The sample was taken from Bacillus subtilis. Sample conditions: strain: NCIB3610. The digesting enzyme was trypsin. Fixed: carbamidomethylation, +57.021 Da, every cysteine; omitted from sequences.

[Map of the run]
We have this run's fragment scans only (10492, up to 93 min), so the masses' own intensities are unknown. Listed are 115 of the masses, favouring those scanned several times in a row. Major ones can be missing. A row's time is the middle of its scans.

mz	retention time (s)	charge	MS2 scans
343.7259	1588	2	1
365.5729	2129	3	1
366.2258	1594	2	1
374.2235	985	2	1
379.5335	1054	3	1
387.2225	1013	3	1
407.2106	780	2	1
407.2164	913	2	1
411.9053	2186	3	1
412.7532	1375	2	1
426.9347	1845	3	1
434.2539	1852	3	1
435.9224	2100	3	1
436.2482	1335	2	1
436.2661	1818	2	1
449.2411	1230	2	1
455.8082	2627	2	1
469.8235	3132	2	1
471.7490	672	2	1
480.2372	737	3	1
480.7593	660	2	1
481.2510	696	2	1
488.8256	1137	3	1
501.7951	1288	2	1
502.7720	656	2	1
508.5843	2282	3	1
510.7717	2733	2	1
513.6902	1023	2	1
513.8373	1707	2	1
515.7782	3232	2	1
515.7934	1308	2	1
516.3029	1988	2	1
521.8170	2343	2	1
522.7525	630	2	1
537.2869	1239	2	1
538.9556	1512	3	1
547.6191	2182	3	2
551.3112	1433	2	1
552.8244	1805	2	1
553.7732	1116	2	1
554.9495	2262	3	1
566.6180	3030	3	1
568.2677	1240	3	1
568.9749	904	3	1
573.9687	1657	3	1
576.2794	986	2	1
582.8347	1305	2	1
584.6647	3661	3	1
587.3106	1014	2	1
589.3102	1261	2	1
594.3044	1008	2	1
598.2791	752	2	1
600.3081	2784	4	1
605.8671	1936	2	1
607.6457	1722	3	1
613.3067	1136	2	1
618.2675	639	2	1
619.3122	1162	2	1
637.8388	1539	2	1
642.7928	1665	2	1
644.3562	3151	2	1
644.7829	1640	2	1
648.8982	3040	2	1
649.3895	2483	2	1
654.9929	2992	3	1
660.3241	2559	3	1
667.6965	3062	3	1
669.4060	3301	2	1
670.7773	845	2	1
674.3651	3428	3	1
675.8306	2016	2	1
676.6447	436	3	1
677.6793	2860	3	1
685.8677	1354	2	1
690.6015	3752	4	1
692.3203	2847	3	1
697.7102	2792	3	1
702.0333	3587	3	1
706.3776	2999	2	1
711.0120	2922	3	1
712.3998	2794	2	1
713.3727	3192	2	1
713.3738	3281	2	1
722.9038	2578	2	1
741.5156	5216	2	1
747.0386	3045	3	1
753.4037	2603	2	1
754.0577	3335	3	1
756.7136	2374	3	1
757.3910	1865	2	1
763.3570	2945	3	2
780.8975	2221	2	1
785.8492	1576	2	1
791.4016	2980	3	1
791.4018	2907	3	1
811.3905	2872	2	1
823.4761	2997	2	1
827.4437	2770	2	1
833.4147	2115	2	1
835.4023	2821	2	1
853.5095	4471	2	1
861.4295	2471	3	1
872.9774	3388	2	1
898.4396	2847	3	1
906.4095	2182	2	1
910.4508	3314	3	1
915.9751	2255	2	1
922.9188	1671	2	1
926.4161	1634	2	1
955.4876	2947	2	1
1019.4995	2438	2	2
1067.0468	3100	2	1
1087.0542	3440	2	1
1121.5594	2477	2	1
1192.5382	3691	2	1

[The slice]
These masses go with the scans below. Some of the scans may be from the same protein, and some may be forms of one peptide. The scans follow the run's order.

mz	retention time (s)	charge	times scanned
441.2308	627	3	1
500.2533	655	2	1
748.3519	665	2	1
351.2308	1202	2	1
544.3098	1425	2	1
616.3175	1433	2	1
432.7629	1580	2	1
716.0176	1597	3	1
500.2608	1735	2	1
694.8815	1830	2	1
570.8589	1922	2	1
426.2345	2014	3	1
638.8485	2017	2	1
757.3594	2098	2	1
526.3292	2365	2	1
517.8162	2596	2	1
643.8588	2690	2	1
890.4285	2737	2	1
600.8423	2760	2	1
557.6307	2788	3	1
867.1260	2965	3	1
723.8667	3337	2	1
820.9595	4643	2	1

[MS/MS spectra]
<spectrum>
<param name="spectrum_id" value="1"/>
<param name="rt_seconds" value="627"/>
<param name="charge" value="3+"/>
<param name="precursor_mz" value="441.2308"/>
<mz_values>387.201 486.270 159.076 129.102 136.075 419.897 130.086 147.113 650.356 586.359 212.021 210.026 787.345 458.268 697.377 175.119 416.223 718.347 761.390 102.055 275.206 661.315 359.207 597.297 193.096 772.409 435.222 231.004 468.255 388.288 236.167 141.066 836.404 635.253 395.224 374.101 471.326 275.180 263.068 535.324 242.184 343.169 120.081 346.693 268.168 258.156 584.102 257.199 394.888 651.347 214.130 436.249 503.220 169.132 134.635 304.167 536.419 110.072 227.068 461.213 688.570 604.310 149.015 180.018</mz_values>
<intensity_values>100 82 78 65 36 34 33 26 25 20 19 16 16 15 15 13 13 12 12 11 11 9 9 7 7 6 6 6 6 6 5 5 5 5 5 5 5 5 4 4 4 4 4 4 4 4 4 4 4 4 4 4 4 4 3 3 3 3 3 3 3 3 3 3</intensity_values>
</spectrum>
Peptide: unidentified

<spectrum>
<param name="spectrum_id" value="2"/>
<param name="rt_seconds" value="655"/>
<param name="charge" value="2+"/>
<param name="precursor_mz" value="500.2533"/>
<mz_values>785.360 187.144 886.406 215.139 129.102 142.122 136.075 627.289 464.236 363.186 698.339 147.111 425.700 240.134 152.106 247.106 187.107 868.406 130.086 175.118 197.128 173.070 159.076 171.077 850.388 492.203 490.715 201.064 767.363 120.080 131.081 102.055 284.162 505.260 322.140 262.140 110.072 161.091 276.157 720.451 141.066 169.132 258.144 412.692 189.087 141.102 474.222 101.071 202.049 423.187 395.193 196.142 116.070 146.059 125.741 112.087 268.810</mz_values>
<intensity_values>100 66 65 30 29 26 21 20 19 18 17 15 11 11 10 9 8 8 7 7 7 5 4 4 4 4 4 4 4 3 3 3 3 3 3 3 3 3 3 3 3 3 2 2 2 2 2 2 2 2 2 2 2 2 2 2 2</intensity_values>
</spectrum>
Peptide: ITSAYTSEK
Probability correct: 0.99
Not ruled out: nothing close
Peaks accounted for:
102.055: imm(E)
129.102: y1-H2O
130.086: y1-NH3
131.081: int. SA-CO
136.075: imm(Y)
141.066: int. SA-H2O
147.111: y1
159.076: int. SA
161.091: int. TS-CO
171.077: int. TS-H2O
187.144: a2
189.087: int. TS
197.128: b2-H2O
215.139: b2
258.144: y2-H2O
276.157: y2
284.162: b3-H2O
322.140: int. SAY
363.186: y3
423.187: int. TSAY
464.236: y4
627.289: y5
698.339: y6
767.363: y7-H2O
785.360: y7
868.406: y8-H2O
886.406: y8

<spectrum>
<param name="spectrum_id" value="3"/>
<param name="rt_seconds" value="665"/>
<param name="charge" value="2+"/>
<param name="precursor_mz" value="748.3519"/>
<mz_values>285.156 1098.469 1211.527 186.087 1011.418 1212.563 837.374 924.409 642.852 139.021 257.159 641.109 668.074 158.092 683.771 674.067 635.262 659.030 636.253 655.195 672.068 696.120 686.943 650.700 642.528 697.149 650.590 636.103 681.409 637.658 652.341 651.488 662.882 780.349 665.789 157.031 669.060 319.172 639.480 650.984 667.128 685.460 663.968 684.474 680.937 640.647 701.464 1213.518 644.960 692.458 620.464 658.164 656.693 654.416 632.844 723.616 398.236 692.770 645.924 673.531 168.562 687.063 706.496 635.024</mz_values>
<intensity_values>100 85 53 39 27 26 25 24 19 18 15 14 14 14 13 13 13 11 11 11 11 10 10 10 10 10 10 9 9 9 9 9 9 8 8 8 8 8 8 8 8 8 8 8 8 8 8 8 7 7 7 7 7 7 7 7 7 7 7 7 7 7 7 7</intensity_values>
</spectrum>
Peptide: NAVISSSGGSSTEGSR
Probability correct: 0.99
Not ruled out: nothing close
Peaks accounted for:
158.092: a2
186.087: b2
257.159: a3
285.156: b3
319.172: y3
398.236: b4
780.349: y8
837.374: y9
924.409: y10
1011.418: y11
1098.469: y12
1211.527: y13

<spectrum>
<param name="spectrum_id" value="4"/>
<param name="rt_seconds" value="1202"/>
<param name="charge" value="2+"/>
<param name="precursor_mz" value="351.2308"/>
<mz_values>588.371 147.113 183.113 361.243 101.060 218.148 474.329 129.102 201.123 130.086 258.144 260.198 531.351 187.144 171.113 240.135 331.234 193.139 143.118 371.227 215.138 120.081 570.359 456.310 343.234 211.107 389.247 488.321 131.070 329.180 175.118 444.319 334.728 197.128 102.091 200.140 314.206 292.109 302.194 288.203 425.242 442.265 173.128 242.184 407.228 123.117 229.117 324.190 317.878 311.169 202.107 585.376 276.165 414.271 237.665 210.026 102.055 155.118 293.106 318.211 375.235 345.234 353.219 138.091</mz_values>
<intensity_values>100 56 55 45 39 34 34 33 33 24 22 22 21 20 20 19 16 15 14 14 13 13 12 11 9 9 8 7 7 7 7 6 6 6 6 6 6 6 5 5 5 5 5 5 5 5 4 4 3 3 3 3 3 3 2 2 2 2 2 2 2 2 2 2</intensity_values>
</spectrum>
Peptide: LGSLIAK
Probability correct: 0.99
Not ruled out: nothing close
Peaks accounted for:
129.102: y1-H2O
130.086: y1-NH3
143.118: a2
147.113: y1
171.113: b2
200.140: y2-H2O
201.123: y2-NH3
218.148: y2
240.135: b3-H2O
258.144: b3
314.206: y3-NH3
331.234: y3
343.234: a4
353.219: b4-H2O
371.227: b4
444.319: y4
531.351: y5
570.359: y6-H2O
588.371: y6

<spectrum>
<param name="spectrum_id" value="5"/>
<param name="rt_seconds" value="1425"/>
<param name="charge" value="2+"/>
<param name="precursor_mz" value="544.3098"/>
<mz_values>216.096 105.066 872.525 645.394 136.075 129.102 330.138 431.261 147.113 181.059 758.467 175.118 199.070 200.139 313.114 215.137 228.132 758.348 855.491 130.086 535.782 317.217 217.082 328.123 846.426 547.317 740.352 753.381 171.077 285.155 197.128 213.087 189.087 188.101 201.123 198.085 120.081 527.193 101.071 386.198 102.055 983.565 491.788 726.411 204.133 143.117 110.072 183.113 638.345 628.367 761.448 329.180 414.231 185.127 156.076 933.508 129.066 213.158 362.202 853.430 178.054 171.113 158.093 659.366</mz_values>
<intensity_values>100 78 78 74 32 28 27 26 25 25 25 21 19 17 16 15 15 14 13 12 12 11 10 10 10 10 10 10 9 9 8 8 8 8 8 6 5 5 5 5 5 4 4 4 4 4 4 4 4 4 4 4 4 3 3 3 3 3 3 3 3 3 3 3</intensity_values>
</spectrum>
Peptide: SQNITINGIK
Probability correct: 0.95
Not ruled out: nothing close
Peaks accounted for:
101.071: imm(Q)
129.102: y1-H2O
130.086: y1-NH3
143.117: int. GI-CO
147.113: y1
171.113: int. GI
188.101: a2
197.128: int. IT-H2O
198.085: b2-H2O
199.070: b2-NH3
200.139: int. NI-CO
215.137: int. IT
216.096: b2
228.132: int. NI
285.155: int. ING
313.114: b3-NH3
317.217: y3
329.180: int. NIT
330.138: b3
414.231: y4-NH3
431.261: y4
491.788: y9-H2O 2+
628.367: y6-NH3
645.394: y6
753.381: b7-H2O
758.467: y7
855.491: y8-NH3
872.525: y8
983.565: y9-NH3

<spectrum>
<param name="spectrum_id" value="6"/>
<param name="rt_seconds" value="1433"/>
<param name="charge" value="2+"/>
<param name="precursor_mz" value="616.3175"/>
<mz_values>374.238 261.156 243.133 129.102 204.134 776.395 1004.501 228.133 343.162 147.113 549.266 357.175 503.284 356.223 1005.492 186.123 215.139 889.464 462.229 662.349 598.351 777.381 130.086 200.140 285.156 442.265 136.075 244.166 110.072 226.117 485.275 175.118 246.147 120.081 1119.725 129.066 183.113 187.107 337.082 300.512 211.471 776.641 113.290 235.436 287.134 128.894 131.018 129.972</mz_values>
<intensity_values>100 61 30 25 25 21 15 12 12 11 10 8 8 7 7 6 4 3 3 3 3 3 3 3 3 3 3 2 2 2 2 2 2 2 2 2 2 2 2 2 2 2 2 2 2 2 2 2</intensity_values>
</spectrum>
Peptide: AGVDINLSGGSNK
Probability correct: 0.99
Not ruled out: nothing close
Peaks accounted for:
129.066: b2
129.102: y1-H2O
130.086: y1-NH3
147.113: y1
200.140: a3
228.133: b3
261.156: y2
343.162: b4
462.229: y5
549.266: y6
662.349: y7
776.395: y8
1004.501: y10

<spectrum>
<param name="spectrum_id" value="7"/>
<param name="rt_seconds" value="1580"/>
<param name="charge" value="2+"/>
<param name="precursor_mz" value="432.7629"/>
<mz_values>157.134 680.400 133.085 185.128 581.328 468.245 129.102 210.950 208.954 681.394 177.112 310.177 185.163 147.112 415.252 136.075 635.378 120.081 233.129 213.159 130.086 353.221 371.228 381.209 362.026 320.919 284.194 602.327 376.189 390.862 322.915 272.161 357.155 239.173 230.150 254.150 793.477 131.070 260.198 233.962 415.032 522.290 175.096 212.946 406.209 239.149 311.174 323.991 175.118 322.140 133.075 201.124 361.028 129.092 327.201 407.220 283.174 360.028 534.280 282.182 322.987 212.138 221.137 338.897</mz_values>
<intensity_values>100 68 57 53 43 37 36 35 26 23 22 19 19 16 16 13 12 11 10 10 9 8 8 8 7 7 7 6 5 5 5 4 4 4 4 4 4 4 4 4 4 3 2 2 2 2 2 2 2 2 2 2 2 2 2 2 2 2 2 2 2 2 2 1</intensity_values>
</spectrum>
Peptide: ALVISAYK
Probability correct: 0.99
Not ruled out: nothing close
Peaks accounted for:
129.102: y1-H2O
130.086: y1-NH3
136.075: imm(Y)
147.112: y1
157.134: a2
185.128: b2
185.163: int. LV-CO
201.124: int. IS
213.159: int. LV
254.150: int. ISA-H2O
272.161: int. ISA
284.194: b3
310.177: y2
322.140: int. SAY
371.228: int. VISA
381.209: y3
468.245: y4
581.328: y5
680.400: y6
793.477: y7

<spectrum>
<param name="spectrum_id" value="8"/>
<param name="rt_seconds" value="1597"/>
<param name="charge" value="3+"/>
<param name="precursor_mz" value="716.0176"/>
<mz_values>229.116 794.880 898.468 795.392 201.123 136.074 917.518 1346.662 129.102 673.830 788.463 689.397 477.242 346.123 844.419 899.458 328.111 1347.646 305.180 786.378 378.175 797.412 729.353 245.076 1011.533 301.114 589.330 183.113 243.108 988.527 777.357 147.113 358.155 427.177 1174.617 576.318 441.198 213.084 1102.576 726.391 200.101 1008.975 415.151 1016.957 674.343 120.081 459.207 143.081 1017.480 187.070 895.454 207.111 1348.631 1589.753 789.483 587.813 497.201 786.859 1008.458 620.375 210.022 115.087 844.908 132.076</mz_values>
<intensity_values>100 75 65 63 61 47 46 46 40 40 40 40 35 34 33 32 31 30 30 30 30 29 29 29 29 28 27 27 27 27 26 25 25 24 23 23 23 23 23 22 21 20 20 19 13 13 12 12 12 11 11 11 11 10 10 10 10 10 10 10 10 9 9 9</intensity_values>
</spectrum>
Peptide: IDETVNQGDYLTAHNGIGTK
Probability correct: 0.99
Not ruled out: nothing close
Peaks accounted for:
129.102: y1-H2O
136.074: imm(Y)
147.113: y1
201.123: a2
229.116: b2
243.108: int. NQ
245.076: int. DE
301.114: int. QGD
305.180: y3
328.111: int. DET-H2O
346.123: int. DET
358.155: b3
415.151: int. NQGD
441.198: b4-H2O
459.207: b4
587.813: y11 2+
589.330: y6
673.830: y13 2+
726.391: y7
729.353: y14-NH3 2+
786.378: y15-NH3 2+
794.880: y15 2+
797.412: y8
844.419: y16 2+
898.468: y9
1008.458: y19-NH3 2+
1011.533: y10
1016.957: y19 2+
1174.617: y11
1346.662: y13

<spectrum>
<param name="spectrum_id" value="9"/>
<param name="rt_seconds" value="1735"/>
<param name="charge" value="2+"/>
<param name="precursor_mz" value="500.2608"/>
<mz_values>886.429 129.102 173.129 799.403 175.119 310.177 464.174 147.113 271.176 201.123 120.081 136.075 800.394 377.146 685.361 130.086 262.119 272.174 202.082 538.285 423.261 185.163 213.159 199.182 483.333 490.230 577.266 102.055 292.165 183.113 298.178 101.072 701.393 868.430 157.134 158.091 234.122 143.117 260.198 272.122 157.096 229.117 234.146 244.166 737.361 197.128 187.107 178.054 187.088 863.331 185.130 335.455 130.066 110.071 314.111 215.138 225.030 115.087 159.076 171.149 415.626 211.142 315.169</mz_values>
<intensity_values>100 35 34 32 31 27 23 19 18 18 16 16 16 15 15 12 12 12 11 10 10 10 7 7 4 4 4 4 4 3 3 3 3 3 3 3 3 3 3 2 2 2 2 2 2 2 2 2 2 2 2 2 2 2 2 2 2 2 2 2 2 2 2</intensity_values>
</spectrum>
Peptide: ISNFDIYK
Probability correct: 0.99
Not ruled out: nothing close
Peaks accounted for:
120.081: imm(F)
129.102: y1-H2O
130.086: y1-NH3
136.075: imm(Y)
147.113: y1
173.129: a2
183.113: b2-H2O
201.123: b2
202.082: int. SN
229.117: int. DI
262.119: int. NF
292.165: y2-H2O
310.177: y2
315.169: b3
377.146: int. NFD
423.261: y3
490.230: int. NFDI
538.285: y4
577.266: b5
685.361: y5
799.403: y6
868.430: y7-H2O
886.429: y7

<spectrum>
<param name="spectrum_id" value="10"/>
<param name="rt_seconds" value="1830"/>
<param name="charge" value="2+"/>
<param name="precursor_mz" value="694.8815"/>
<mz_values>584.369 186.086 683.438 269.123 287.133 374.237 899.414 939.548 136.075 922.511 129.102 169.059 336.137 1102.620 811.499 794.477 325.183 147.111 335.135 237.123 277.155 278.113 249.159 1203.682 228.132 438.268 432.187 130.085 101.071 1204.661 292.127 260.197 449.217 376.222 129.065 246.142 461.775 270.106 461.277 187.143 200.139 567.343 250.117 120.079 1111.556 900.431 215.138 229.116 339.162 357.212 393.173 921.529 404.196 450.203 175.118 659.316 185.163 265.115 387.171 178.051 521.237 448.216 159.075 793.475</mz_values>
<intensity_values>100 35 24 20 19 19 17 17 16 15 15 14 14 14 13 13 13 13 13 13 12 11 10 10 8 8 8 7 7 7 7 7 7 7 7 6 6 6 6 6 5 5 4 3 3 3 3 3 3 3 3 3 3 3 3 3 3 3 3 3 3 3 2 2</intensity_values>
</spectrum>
Peptide: GQTYQQVPINLK
Probability correct: 0.99
Not ruled out: nothing close
Peaks accounted for:
101.071: imm(Q)
129.102: y1-H2O
130.085: y1-NH3
136.075: imm(Y)
147.111: y1
169.059: b2-NH3
186.086: b2
200.139: int. QV-CO
228.132: int. QV
237.123: int. TY-CO
260.197: y2
265.115: int. TY
269.123: b3-H2O
270.106: b3-NH3
287.133: b3
292.127: int. YQ
325.183: int. QVP
357.212: y3-NH3
374.237: y3
393.173: int. QTY
432.187: b4-H2O
438.268: int. QVPI
450.203: b4
461.775: y8-NH3 2+
567.343: y5-NH3
584.369: y5
683.438: y6
794.477: y7-NH3
811.499: y7
939.548: y8
1102.620: y9
1111.556: b10-H2O
1203.682: y10

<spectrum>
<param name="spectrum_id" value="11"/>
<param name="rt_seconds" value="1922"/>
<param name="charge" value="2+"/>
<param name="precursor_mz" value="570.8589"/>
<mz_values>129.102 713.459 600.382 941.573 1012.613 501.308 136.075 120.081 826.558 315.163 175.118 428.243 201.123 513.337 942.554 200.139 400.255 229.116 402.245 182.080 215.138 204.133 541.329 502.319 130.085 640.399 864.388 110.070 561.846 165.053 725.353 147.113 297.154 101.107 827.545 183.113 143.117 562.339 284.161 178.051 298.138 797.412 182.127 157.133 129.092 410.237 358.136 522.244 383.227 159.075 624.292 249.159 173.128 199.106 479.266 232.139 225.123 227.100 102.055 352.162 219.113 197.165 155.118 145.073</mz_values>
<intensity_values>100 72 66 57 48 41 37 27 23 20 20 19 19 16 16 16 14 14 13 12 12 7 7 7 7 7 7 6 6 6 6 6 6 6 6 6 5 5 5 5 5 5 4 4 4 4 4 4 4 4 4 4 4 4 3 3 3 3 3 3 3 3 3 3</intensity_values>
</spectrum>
Peptide: KADILVVAVGR
Probability correct: 0.99
Not ruled out: nothing close
Peaks accounted for:
101.107: a1
175.118: y1
182.127: b2-H2O
183.113: b2-NH3
200.139: b2
201.123: int. DI-CO
229.116: int. DI
232.139: y2
297.154: b3-H2O
298.138: b3-NH3
315.163: b3
400.255: a4
402.245: y4
410.237: b4-H2O
428.243: b4
501.308: y5
513.337: a5
541.329: b5
561.846: p-H2O 2+
562.339: p-NH3 2+
600.382: y6
640.399: b6
713.459: y7
826.558: y8
941.573: y9
1012.613: y10

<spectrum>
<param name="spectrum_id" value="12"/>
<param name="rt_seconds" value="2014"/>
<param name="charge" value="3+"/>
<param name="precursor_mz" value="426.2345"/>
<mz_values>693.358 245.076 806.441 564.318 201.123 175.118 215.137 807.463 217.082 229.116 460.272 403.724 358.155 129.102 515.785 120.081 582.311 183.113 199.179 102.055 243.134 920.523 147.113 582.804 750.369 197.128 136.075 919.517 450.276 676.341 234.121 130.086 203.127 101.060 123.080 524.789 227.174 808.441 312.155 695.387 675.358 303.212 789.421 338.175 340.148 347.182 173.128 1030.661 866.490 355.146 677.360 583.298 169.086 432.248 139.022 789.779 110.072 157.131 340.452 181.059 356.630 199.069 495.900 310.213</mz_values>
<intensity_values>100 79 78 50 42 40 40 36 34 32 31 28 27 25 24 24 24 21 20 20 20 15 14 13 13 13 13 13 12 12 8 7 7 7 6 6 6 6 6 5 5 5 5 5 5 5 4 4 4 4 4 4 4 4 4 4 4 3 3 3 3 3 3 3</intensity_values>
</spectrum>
Peptide: LDELLENFKR
Probability correct: 0.99
Not ruled out: nothing close
Peaks accounted for:
102.055: imm(E)
120.081: imm(F)
175.118: y1
199.179: int. LL-CO
201.123: a2
217.082: int. DE-CO
227.174: int. LL
229.116: b2
245.076: int. DE
303.212: y2
338.175: y5-H2O 2+
340.148: b3-H2O
347.182: y5 2+
358.155: b3
403.724: y6 2+
450.276: y3
460.272: y7 2+
515.785: y8-H2O 2+
524.789: y8 2+
564.318: y4
582.311: y9 2+
675.358: y5-H2O
676.341: y5-NH3
693.358: y5
789.421: y6-NH3
806.441: y6
919.517: y7

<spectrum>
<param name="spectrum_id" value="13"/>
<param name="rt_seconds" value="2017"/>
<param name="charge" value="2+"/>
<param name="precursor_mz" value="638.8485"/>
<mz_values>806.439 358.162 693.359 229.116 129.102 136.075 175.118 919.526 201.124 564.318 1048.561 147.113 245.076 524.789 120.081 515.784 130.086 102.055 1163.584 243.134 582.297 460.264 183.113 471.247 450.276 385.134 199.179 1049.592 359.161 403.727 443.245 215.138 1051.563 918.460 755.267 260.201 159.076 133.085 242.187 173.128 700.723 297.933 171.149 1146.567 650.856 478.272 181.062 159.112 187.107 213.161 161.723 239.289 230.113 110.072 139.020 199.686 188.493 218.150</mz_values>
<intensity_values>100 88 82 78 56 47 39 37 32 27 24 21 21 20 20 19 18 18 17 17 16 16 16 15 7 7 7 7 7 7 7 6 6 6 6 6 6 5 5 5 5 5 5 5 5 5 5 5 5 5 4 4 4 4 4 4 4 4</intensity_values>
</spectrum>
Same neutral mass as scan 12, at another charge and at about the same time. Shared peaks include scan 12's y4, y5, y6, y6 2+, y7, y7 2+, y8 2+ and y9 2+.
Peptide: LDELLENFKR
Probability correct: 0.99
Not ruled out: nothing close
Peaks accounted for:
102.055: imm(E)
120.081: imm(F)
175.118: y1
201.124: a2
229.116: b2
358.162: b3
403.727: y6 2+
443.245: a4
450.276: y3
460.264: y7 2+
471.247: b4
515.784: y8-H2O 2+
524.789: y8 2+
564.318: y4
582.297: y9 2+
693.359: y5
806.439: y6
919.526: y7
1048.561: y8
1146.567: y9-NH3
1163.584: y9

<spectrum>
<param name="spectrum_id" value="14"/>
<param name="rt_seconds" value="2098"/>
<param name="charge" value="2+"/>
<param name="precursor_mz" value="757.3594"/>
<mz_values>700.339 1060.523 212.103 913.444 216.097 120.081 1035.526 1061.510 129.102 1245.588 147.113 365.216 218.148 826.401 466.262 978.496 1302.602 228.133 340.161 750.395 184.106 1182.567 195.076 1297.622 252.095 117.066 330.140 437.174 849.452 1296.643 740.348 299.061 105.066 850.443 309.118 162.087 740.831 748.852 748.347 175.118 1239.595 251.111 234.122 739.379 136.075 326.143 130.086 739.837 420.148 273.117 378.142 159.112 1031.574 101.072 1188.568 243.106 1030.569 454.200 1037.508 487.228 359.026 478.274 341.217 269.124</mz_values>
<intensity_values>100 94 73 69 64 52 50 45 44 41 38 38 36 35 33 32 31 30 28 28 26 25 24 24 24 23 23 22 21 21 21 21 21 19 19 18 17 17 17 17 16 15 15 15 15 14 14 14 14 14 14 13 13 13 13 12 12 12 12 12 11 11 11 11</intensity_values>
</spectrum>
Peptide: NPGGQFSSCLTFAK
Probability correct: 0.99
Not ruled out: nothing close
Peaks accounted for:
101.072: imm(Q)
120.081: imm(F)
129.102: y1-H2O
130.086: y1-NH3
147.113: y1
184.106: a2
195.076: b2-NH3
212.103: b2
218.148: y2
243.106: int. GGQ
251.111: b3-H2O
252.095: b3-NH3
269.124: b3
309.118: b4-NH3
326.143: b4
340.161: int. PGGQ
365.216: y3
437.174: b5-NH3
454.200: b5
466.262: y4
487.228: int. PGGQF
700.339: y13 2+
739.379: y6
748.347: p-H2O 2+
748.852: p-NH3 2+
826.401: y7
913.444: y8
1060.523: y9
1188.568: y10
1245.588: y11
1302.602: y12

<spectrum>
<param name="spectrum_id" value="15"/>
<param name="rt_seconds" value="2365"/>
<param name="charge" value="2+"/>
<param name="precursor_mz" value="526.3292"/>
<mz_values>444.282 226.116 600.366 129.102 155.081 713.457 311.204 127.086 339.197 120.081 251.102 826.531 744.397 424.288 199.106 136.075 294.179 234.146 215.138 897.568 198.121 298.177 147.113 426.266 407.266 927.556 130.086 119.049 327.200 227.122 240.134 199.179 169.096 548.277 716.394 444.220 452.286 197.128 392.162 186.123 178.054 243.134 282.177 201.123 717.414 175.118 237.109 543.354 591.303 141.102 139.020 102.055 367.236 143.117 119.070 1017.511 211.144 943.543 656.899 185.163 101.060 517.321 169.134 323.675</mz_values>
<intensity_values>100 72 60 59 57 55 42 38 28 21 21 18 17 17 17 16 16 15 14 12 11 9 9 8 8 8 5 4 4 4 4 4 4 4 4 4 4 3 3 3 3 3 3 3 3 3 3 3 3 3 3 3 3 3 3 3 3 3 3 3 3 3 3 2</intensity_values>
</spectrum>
Peptide: GPALIGVPLSK
Probability correct: 0.99
Not ruled out: nothing close
Peaks accounted for:
127.086: a2
129.102: y1-H2O
130.086: y1-NH3
141.102: int. PA-CO
147.113: y1
155.081: b2
169.096: int. PA
169.134: int. VP-CO
197.128: int. VP
198.121: a3
201.123: int. LS
211.144: int. PL
226.116: b3
234.146: y2
298.177: int. PLS
311.204: a4
339.197: b4
367.236: int. IGVP
424.288: a5
426.266: y4-H2O
444.282: y4
452.286: b5
517.321: p-H2O 2+
543.354: y5
600.366: y6
713.457: y7
826.531: y8
897.568: y9

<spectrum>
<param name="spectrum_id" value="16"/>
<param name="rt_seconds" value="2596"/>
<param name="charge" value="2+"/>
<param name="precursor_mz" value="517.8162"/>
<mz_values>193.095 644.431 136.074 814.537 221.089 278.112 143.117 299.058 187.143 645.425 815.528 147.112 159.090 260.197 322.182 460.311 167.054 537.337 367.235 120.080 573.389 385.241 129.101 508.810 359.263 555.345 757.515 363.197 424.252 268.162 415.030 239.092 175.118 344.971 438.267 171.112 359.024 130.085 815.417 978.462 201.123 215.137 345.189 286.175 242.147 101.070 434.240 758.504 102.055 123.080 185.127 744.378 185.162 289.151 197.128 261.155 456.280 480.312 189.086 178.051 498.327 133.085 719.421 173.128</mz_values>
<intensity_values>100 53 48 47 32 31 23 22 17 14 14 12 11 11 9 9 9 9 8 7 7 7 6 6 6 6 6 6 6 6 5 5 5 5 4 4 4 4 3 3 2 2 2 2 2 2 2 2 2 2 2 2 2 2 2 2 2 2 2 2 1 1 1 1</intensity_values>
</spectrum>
Peptide: GYGIALTVIK
Probability correct: 0.99
Not ruled out: nothing close
Peaks accounted for:
129.101: y1-H2O
130.085: y1-NH3
136.074: imm(Y)
143.117: int. GI-CO
147.112: y1
171.112: int. GI
173.128: int. TV-CO
185.127: int. IA
187.143: int. LT-CO
193.095: a2
197.128: int. LT-H2O
201.123: int. TV
215.137: int. LT
221.089: b2
242.147: int. GIA
260.197: y2
268.162: int. ALT-H2O
278.112: b3
286.175: int. ALT
359.263: y3
385.241: int. ALTV
460.311: y4
508.810: p-H2O 2+
573.389: y5
644.431: y6
757.515: y7
814.537: y8

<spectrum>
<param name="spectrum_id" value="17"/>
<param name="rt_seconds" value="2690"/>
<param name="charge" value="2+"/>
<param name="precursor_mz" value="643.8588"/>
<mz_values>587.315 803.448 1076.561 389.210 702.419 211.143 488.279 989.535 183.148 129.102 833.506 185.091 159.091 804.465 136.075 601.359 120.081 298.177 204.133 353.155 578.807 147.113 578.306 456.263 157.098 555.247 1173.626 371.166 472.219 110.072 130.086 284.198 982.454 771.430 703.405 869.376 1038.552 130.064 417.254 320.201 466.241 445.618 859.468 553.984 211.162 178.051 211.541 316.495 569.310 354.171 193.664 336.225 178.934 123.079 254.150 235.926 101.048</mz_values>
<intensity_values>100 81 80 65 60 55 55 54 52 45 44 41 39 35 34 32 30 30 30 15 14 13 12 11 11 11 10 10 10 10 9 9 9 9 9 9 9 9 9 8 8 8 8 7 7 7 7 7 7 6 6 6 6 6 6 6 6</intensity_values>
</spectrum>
Peptide: LPSWTTIVGQGK
Probability correct: 0.99
Not ruled out: nothing close
Peaks accounted for:
129.102: y1-H2O
130.086: y1-NH3
147.113: y1
157.098: int. VG
159.091: imm(W)
183.148: a2
185.091: int. PS
204.133: y2
211.143: b2
298.177: b3
371.166: int. PSW
389.210: y4
466.241: b4-H2O
472.219: int. PSWT
488.279: y5
578.306: y11-H2O 2+
578.807: y11-NH3 2+
587.315: y11 2+
601.359: y6
702.419: y7
803.448: y8
989.535: y9
1076.561: y10
1173.626: y11

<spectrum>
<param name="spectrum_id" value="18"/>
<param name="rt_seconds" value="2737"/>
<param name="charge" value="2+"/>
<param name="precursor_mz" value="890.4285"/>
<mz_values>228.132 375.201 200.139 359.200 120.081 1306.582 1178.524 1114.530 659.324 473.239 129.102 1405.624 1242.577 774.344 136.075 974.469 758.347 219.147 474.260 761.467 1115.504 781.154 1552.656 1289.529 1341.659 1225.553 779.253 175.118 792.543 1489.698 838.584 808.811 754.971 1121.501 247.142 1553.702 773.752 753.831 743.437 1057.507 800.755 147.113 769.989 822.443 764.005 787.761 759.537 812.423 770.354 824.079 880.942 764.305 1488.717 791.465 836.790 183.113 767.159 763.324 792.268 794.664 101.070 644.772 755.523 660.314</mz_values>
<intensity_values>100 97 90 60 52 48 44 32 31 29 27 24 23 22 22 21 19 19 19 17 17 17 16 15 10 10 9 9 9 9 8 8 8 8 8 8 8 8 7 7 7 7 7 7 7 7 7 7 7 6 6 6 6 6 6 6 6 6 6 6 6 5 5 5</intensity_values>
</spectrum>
Peptide: NIFVQGM[Oxidation]SLDWNPSR
Probability correct: 0.99
Not ruled out: nothing close
Peaks accounted for:
101.070: imm(Q)
120.081: imm(F)
175.118: y1
200.139: a2
219.147: int. FV-CO
228.132: b2
247.142: int. FV
359.200: y3
375.201: b3
473.239: y4
474.260: b4
659.324: y5
774.344: y6
974.469: y8
1057.507: y9-CH4SO
1121.501: y9
1178.524: y10
1242.577: y11-CH4SO
1289.529: y11-NH3
1306.582: y11
1405.624: y12
1488.717: y13-CH4SO

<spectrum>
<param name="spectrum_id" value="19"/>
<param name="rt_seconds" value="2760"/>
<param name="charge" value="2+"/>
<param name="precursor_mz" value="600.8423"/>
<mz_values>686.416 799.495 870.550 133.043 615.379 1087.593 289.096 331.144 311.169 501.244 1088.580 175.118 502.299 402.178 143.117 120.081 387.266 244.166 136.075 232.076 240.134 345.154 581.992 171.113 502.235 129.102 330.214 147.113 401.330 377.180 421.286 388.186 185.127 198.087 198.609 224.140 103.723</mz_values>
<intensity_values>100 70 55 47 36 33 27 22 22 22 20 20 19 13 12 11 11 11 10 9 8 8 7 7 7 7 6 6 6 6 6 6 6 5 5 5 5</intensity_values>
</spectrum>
Peptide: IGCAIAIDVLR
Probability correct: 0.99
Not ruled out: nothing close
Peaks accounted for:
133.043: imm(C(cam))
143.117: a2
171.113: b2
175.118: y1
185.127: int. AI
232.076: int. CA
289.096: int. GCA
331.144: b3
387.266: y3
402.178: b4
502.299: y4
615.379: y5
686.416: y6
799.495: y7
870.550: y8
1087.593: y10

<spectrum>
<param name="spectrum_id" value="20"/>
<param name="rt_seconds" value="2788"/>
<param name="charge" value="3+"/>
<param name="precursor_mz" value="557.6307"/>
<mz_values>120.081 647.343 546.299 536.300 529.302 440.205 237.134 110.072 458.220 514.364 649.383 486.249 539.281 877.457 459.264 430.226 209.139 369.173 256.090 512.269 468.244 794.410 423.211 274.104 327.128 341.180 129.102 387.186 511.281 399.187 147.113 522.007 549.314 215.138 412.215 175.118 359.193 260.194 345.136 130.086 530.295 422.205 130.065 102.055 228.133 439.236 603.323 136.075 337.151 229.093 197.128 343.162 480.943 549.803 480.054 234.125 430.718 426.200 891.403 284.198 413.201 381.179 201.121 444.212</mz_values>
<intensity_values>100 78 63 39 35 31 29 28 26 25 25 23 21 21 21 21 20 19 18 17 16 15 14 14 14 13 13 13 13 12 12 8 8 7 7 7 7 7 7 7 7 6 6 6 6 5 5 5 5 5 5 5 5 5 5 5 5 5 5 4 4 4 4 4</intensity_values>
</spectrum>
Peptide: HVWLLNNFTSGNIR
Probability correct: 0.99
Not ruled out: nothing close
Peaks accounted for:
110.072: imm(H)
120.081: imm(F)
175.118: y1
209.139: a2
228.133: int. LN
229.093: int. NN
237.134: b2
423.211: b3
430.226: b7-H2O 2+
430.718: b7-NH3 2+
439.236: b7 2+
459.264: y4
536.300: b4
546.299: y5
647.343: y6
649.383: b5
794.410: y7
877.457: b7

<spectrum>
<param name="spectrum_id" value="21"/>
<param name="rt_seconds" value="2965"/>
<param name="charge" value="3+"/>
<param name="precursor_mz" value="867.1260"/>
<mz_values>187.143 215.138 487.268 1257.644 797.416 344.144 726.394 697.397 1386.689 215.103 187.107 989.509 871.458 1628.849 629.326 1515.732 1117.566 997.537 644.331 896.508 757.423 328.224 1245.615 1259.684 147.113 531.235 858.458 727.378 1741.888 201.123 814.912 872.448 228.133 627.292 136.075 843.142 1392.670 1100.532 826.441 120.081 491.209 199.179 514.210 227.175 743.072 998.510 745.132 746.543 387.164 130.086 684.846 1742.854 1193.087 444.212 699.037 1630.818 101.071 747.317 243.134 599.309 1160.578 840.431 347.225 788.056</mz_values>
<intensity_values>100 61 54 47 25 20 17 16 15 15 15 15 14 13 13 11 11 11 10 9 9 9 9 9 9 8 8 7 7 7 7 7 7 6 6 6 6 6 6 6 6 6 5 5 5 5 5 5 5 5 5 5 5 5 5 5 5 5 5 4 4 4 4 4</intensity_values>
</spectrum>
Peptide: TILSSENIILEEPYTVAGGHQSIK
Probability correct: 0.99
Not ruled out: nothing close
Peaks accounted for:
101.071: imm(Q)
130.086: y1-NH3
136.075: imm(Y)
147.113: y1
187.143: a2
199.179: int. IL-CO
201.123: int. LS
215.138: b2
227.175: int. IL
228.133: int. NI
243.134: int. LE
328.224: b3
347.225: y3
491.209: int. EPYT
629.326: y12 2+
684.846: y13-H2O 2+
726.394: y7
797.416: y8
814.912: y15 2+
840.431: b8-H2O
858.458: b8
871.458: y16 2+
896.508: y9
997.537: y10
1160.578: y11
1257.644: y12
1386.689: y13
1515.732: y14
1628.849: y15
1741.888: y16

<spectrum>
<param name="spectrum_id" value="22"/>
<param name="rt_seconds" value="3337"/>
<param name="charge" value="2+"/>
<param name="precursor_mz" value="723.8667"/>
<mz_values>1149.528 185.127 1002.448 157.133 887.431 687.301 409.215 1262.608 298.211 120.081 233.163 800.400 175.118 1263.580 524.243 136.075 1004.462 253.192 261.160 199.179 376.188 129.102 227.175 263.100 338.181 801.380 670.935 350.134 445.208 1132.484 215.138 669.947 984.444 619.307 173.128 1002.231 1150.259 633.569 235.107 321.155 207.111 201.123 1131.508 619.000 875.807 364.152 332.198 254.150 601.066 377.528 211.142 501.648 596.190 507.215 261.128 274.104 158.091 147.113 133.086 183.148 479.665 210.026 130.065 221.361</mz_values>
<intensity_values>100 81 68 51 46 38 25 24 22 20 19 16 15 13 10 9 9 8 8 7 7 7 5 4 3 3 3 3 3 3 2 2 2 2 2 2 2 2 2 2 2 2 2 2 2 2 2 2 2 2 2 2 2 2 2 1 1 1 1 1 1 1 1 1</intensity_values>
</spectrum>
Peptide: ALIFDSLYDAYR
Probability correct: 0.99
Not ruled out: nothing close
Peaks accounted for:
120.081: imm(F)
136.075: imm(Y)
157.133: a2
158.091: y1-NH3
173.128: int. SL-CO
175.118: y1
185.127: b2
199.179: int. LI-CO
201.123: int. SL
207.111: int. AY-CO
227.175: int. LI
233.163: int. IF-CO
235.107: int. AY
261.160: int. IF
263.100: int. FD
298.211: b3
321.155: y2-NH3
338.181: y2
350.134: int. FDS
376.188: int. IFD
409.215: y3
507.215: y4-NH3
524.243: y4
687.301: y5
800.400: y6
887.431: y7
984.444: y8-H2O
1002.448: y8
1131.508: y9-H2O
1132.484: y9-NH3
1149.528: y9
1262.608: y10

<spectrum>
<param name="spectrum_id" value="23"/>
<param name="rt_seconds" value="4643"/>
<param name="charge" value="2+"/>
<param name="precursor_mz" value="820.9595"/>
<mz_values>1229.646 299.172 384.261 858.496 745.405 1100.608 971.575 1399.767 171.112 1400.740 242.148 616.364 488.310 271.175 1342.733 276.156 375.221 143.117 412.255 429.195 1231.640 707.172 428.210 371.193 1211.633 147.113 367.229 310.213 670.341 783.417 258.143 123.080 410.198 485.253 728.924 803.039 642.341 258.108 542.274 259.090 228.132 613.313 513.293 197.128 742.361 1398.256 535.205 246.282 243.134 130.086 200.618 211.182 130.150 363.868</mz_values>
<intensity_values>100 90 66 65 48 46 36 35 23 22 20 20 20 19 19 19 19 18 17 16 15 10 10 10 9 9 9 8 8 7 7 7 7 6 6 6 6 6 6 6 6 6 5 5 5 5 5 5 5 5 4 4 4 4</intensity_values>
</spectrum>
Peptide: AGIGIEEILEQIVEK
Probability correct: 0.99
Not ruled out: nothing close
Peaks accounted for:
130.086: y1-NH3
143.117: int. GI-CO
147.113: y1
171.112: int. GI
228.132: int. GIG
242.148: b3
243.134: int. IE
258.108: int. EQ
258.143: y2-H2O
259.090: int. EE
271.175: a4
276.156: y2
299.172: b4
371.193: int. LEQ
375.221: y3
384.261: a5
412.255: b5
429.195: int. GIEE
488.310: y4
616.364: y5
642.341: a7
670.341: b7
745.405: y6
783.417: b8
858.496: y7
971.575: y8
1100.608: y9
1211.633: y10-H2O
1229.646: y10
1342.733: y11
1399.767: y12

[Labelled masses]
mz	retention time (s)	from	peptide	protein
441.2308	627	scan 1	unknown	-
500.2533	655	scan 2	ITSAYTSEK	yobO
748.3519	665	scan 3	NAVISSSGGSSTEGSR	yobO
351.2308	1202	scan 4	LGSLIAK	ysdC
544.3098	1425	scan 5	SQNITINGIK	yobO
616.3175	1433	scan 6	AGVDINLSGGSNK	yobO
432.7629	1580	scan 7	ALVISAYK	yobO
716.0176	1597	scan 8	IDETVNQGDYLTAHNGIGTK	yobO
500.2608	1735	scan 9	ISNFDIYK	yobO
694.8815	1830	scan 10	GQTYQQVPINLK	yobO
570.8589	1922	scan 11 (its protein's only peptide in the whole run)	KADILVVAVGR	folD (rests on one peptide)
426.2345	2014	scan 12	LDELLENFKR	mtnD
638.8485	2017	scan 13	LDELLENFKR	mtnD
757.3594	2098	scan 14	NPGGQFSSCLTFAK	yobO
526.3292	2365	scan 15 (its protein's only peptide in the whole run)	GPALIGVPLSK	hutG (rests on one peptide)
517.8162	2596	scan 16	GYGIALTVIK	yobO
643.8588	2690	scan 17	LPSWTTIVGQGK	yobO
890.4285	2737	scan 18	NIFVQGM[Oxidation]SLDWNPSR	yobO
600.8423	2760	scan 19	IGCAIAIDVLR	ysdC
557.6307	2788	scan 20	HVWLLNNFTSGNIR	yobO
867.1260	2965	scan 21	TILSSENIILEEPYTVAGGHQSIK	yobO
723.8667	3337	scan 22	ALIFDSLYDAYR	lepA
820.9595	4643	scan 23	AGIGIEEILEQIVEK	lepA

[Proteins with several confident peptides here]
- Scans 2, 3, 5, 6, 7, 8, 9, 10, 14, 16, 17, 18, 20 and 21: 14 peptides of Putative phage-related protein YobO (yobO, O34433). These scans cover residues 125-136, 165-179, 185-198, 296-309, 383-390, 419-428, 435-447, 453-460, 516-527, 560-575, 594-617, 758-777 and 788-806 of its 806 residues.
- Scans 4 and 19: 2 peptides of Putative aminopeptidase YsdC (ysdC, P94521). These scans cover residues 47-53 and 185-195 of its 361 residues.
- Scans 22 and 23: 2 peptides of Elongation factor 4 (lepA, P37949). These scans cover residues 175-189 and 203-214 of its 612 residues.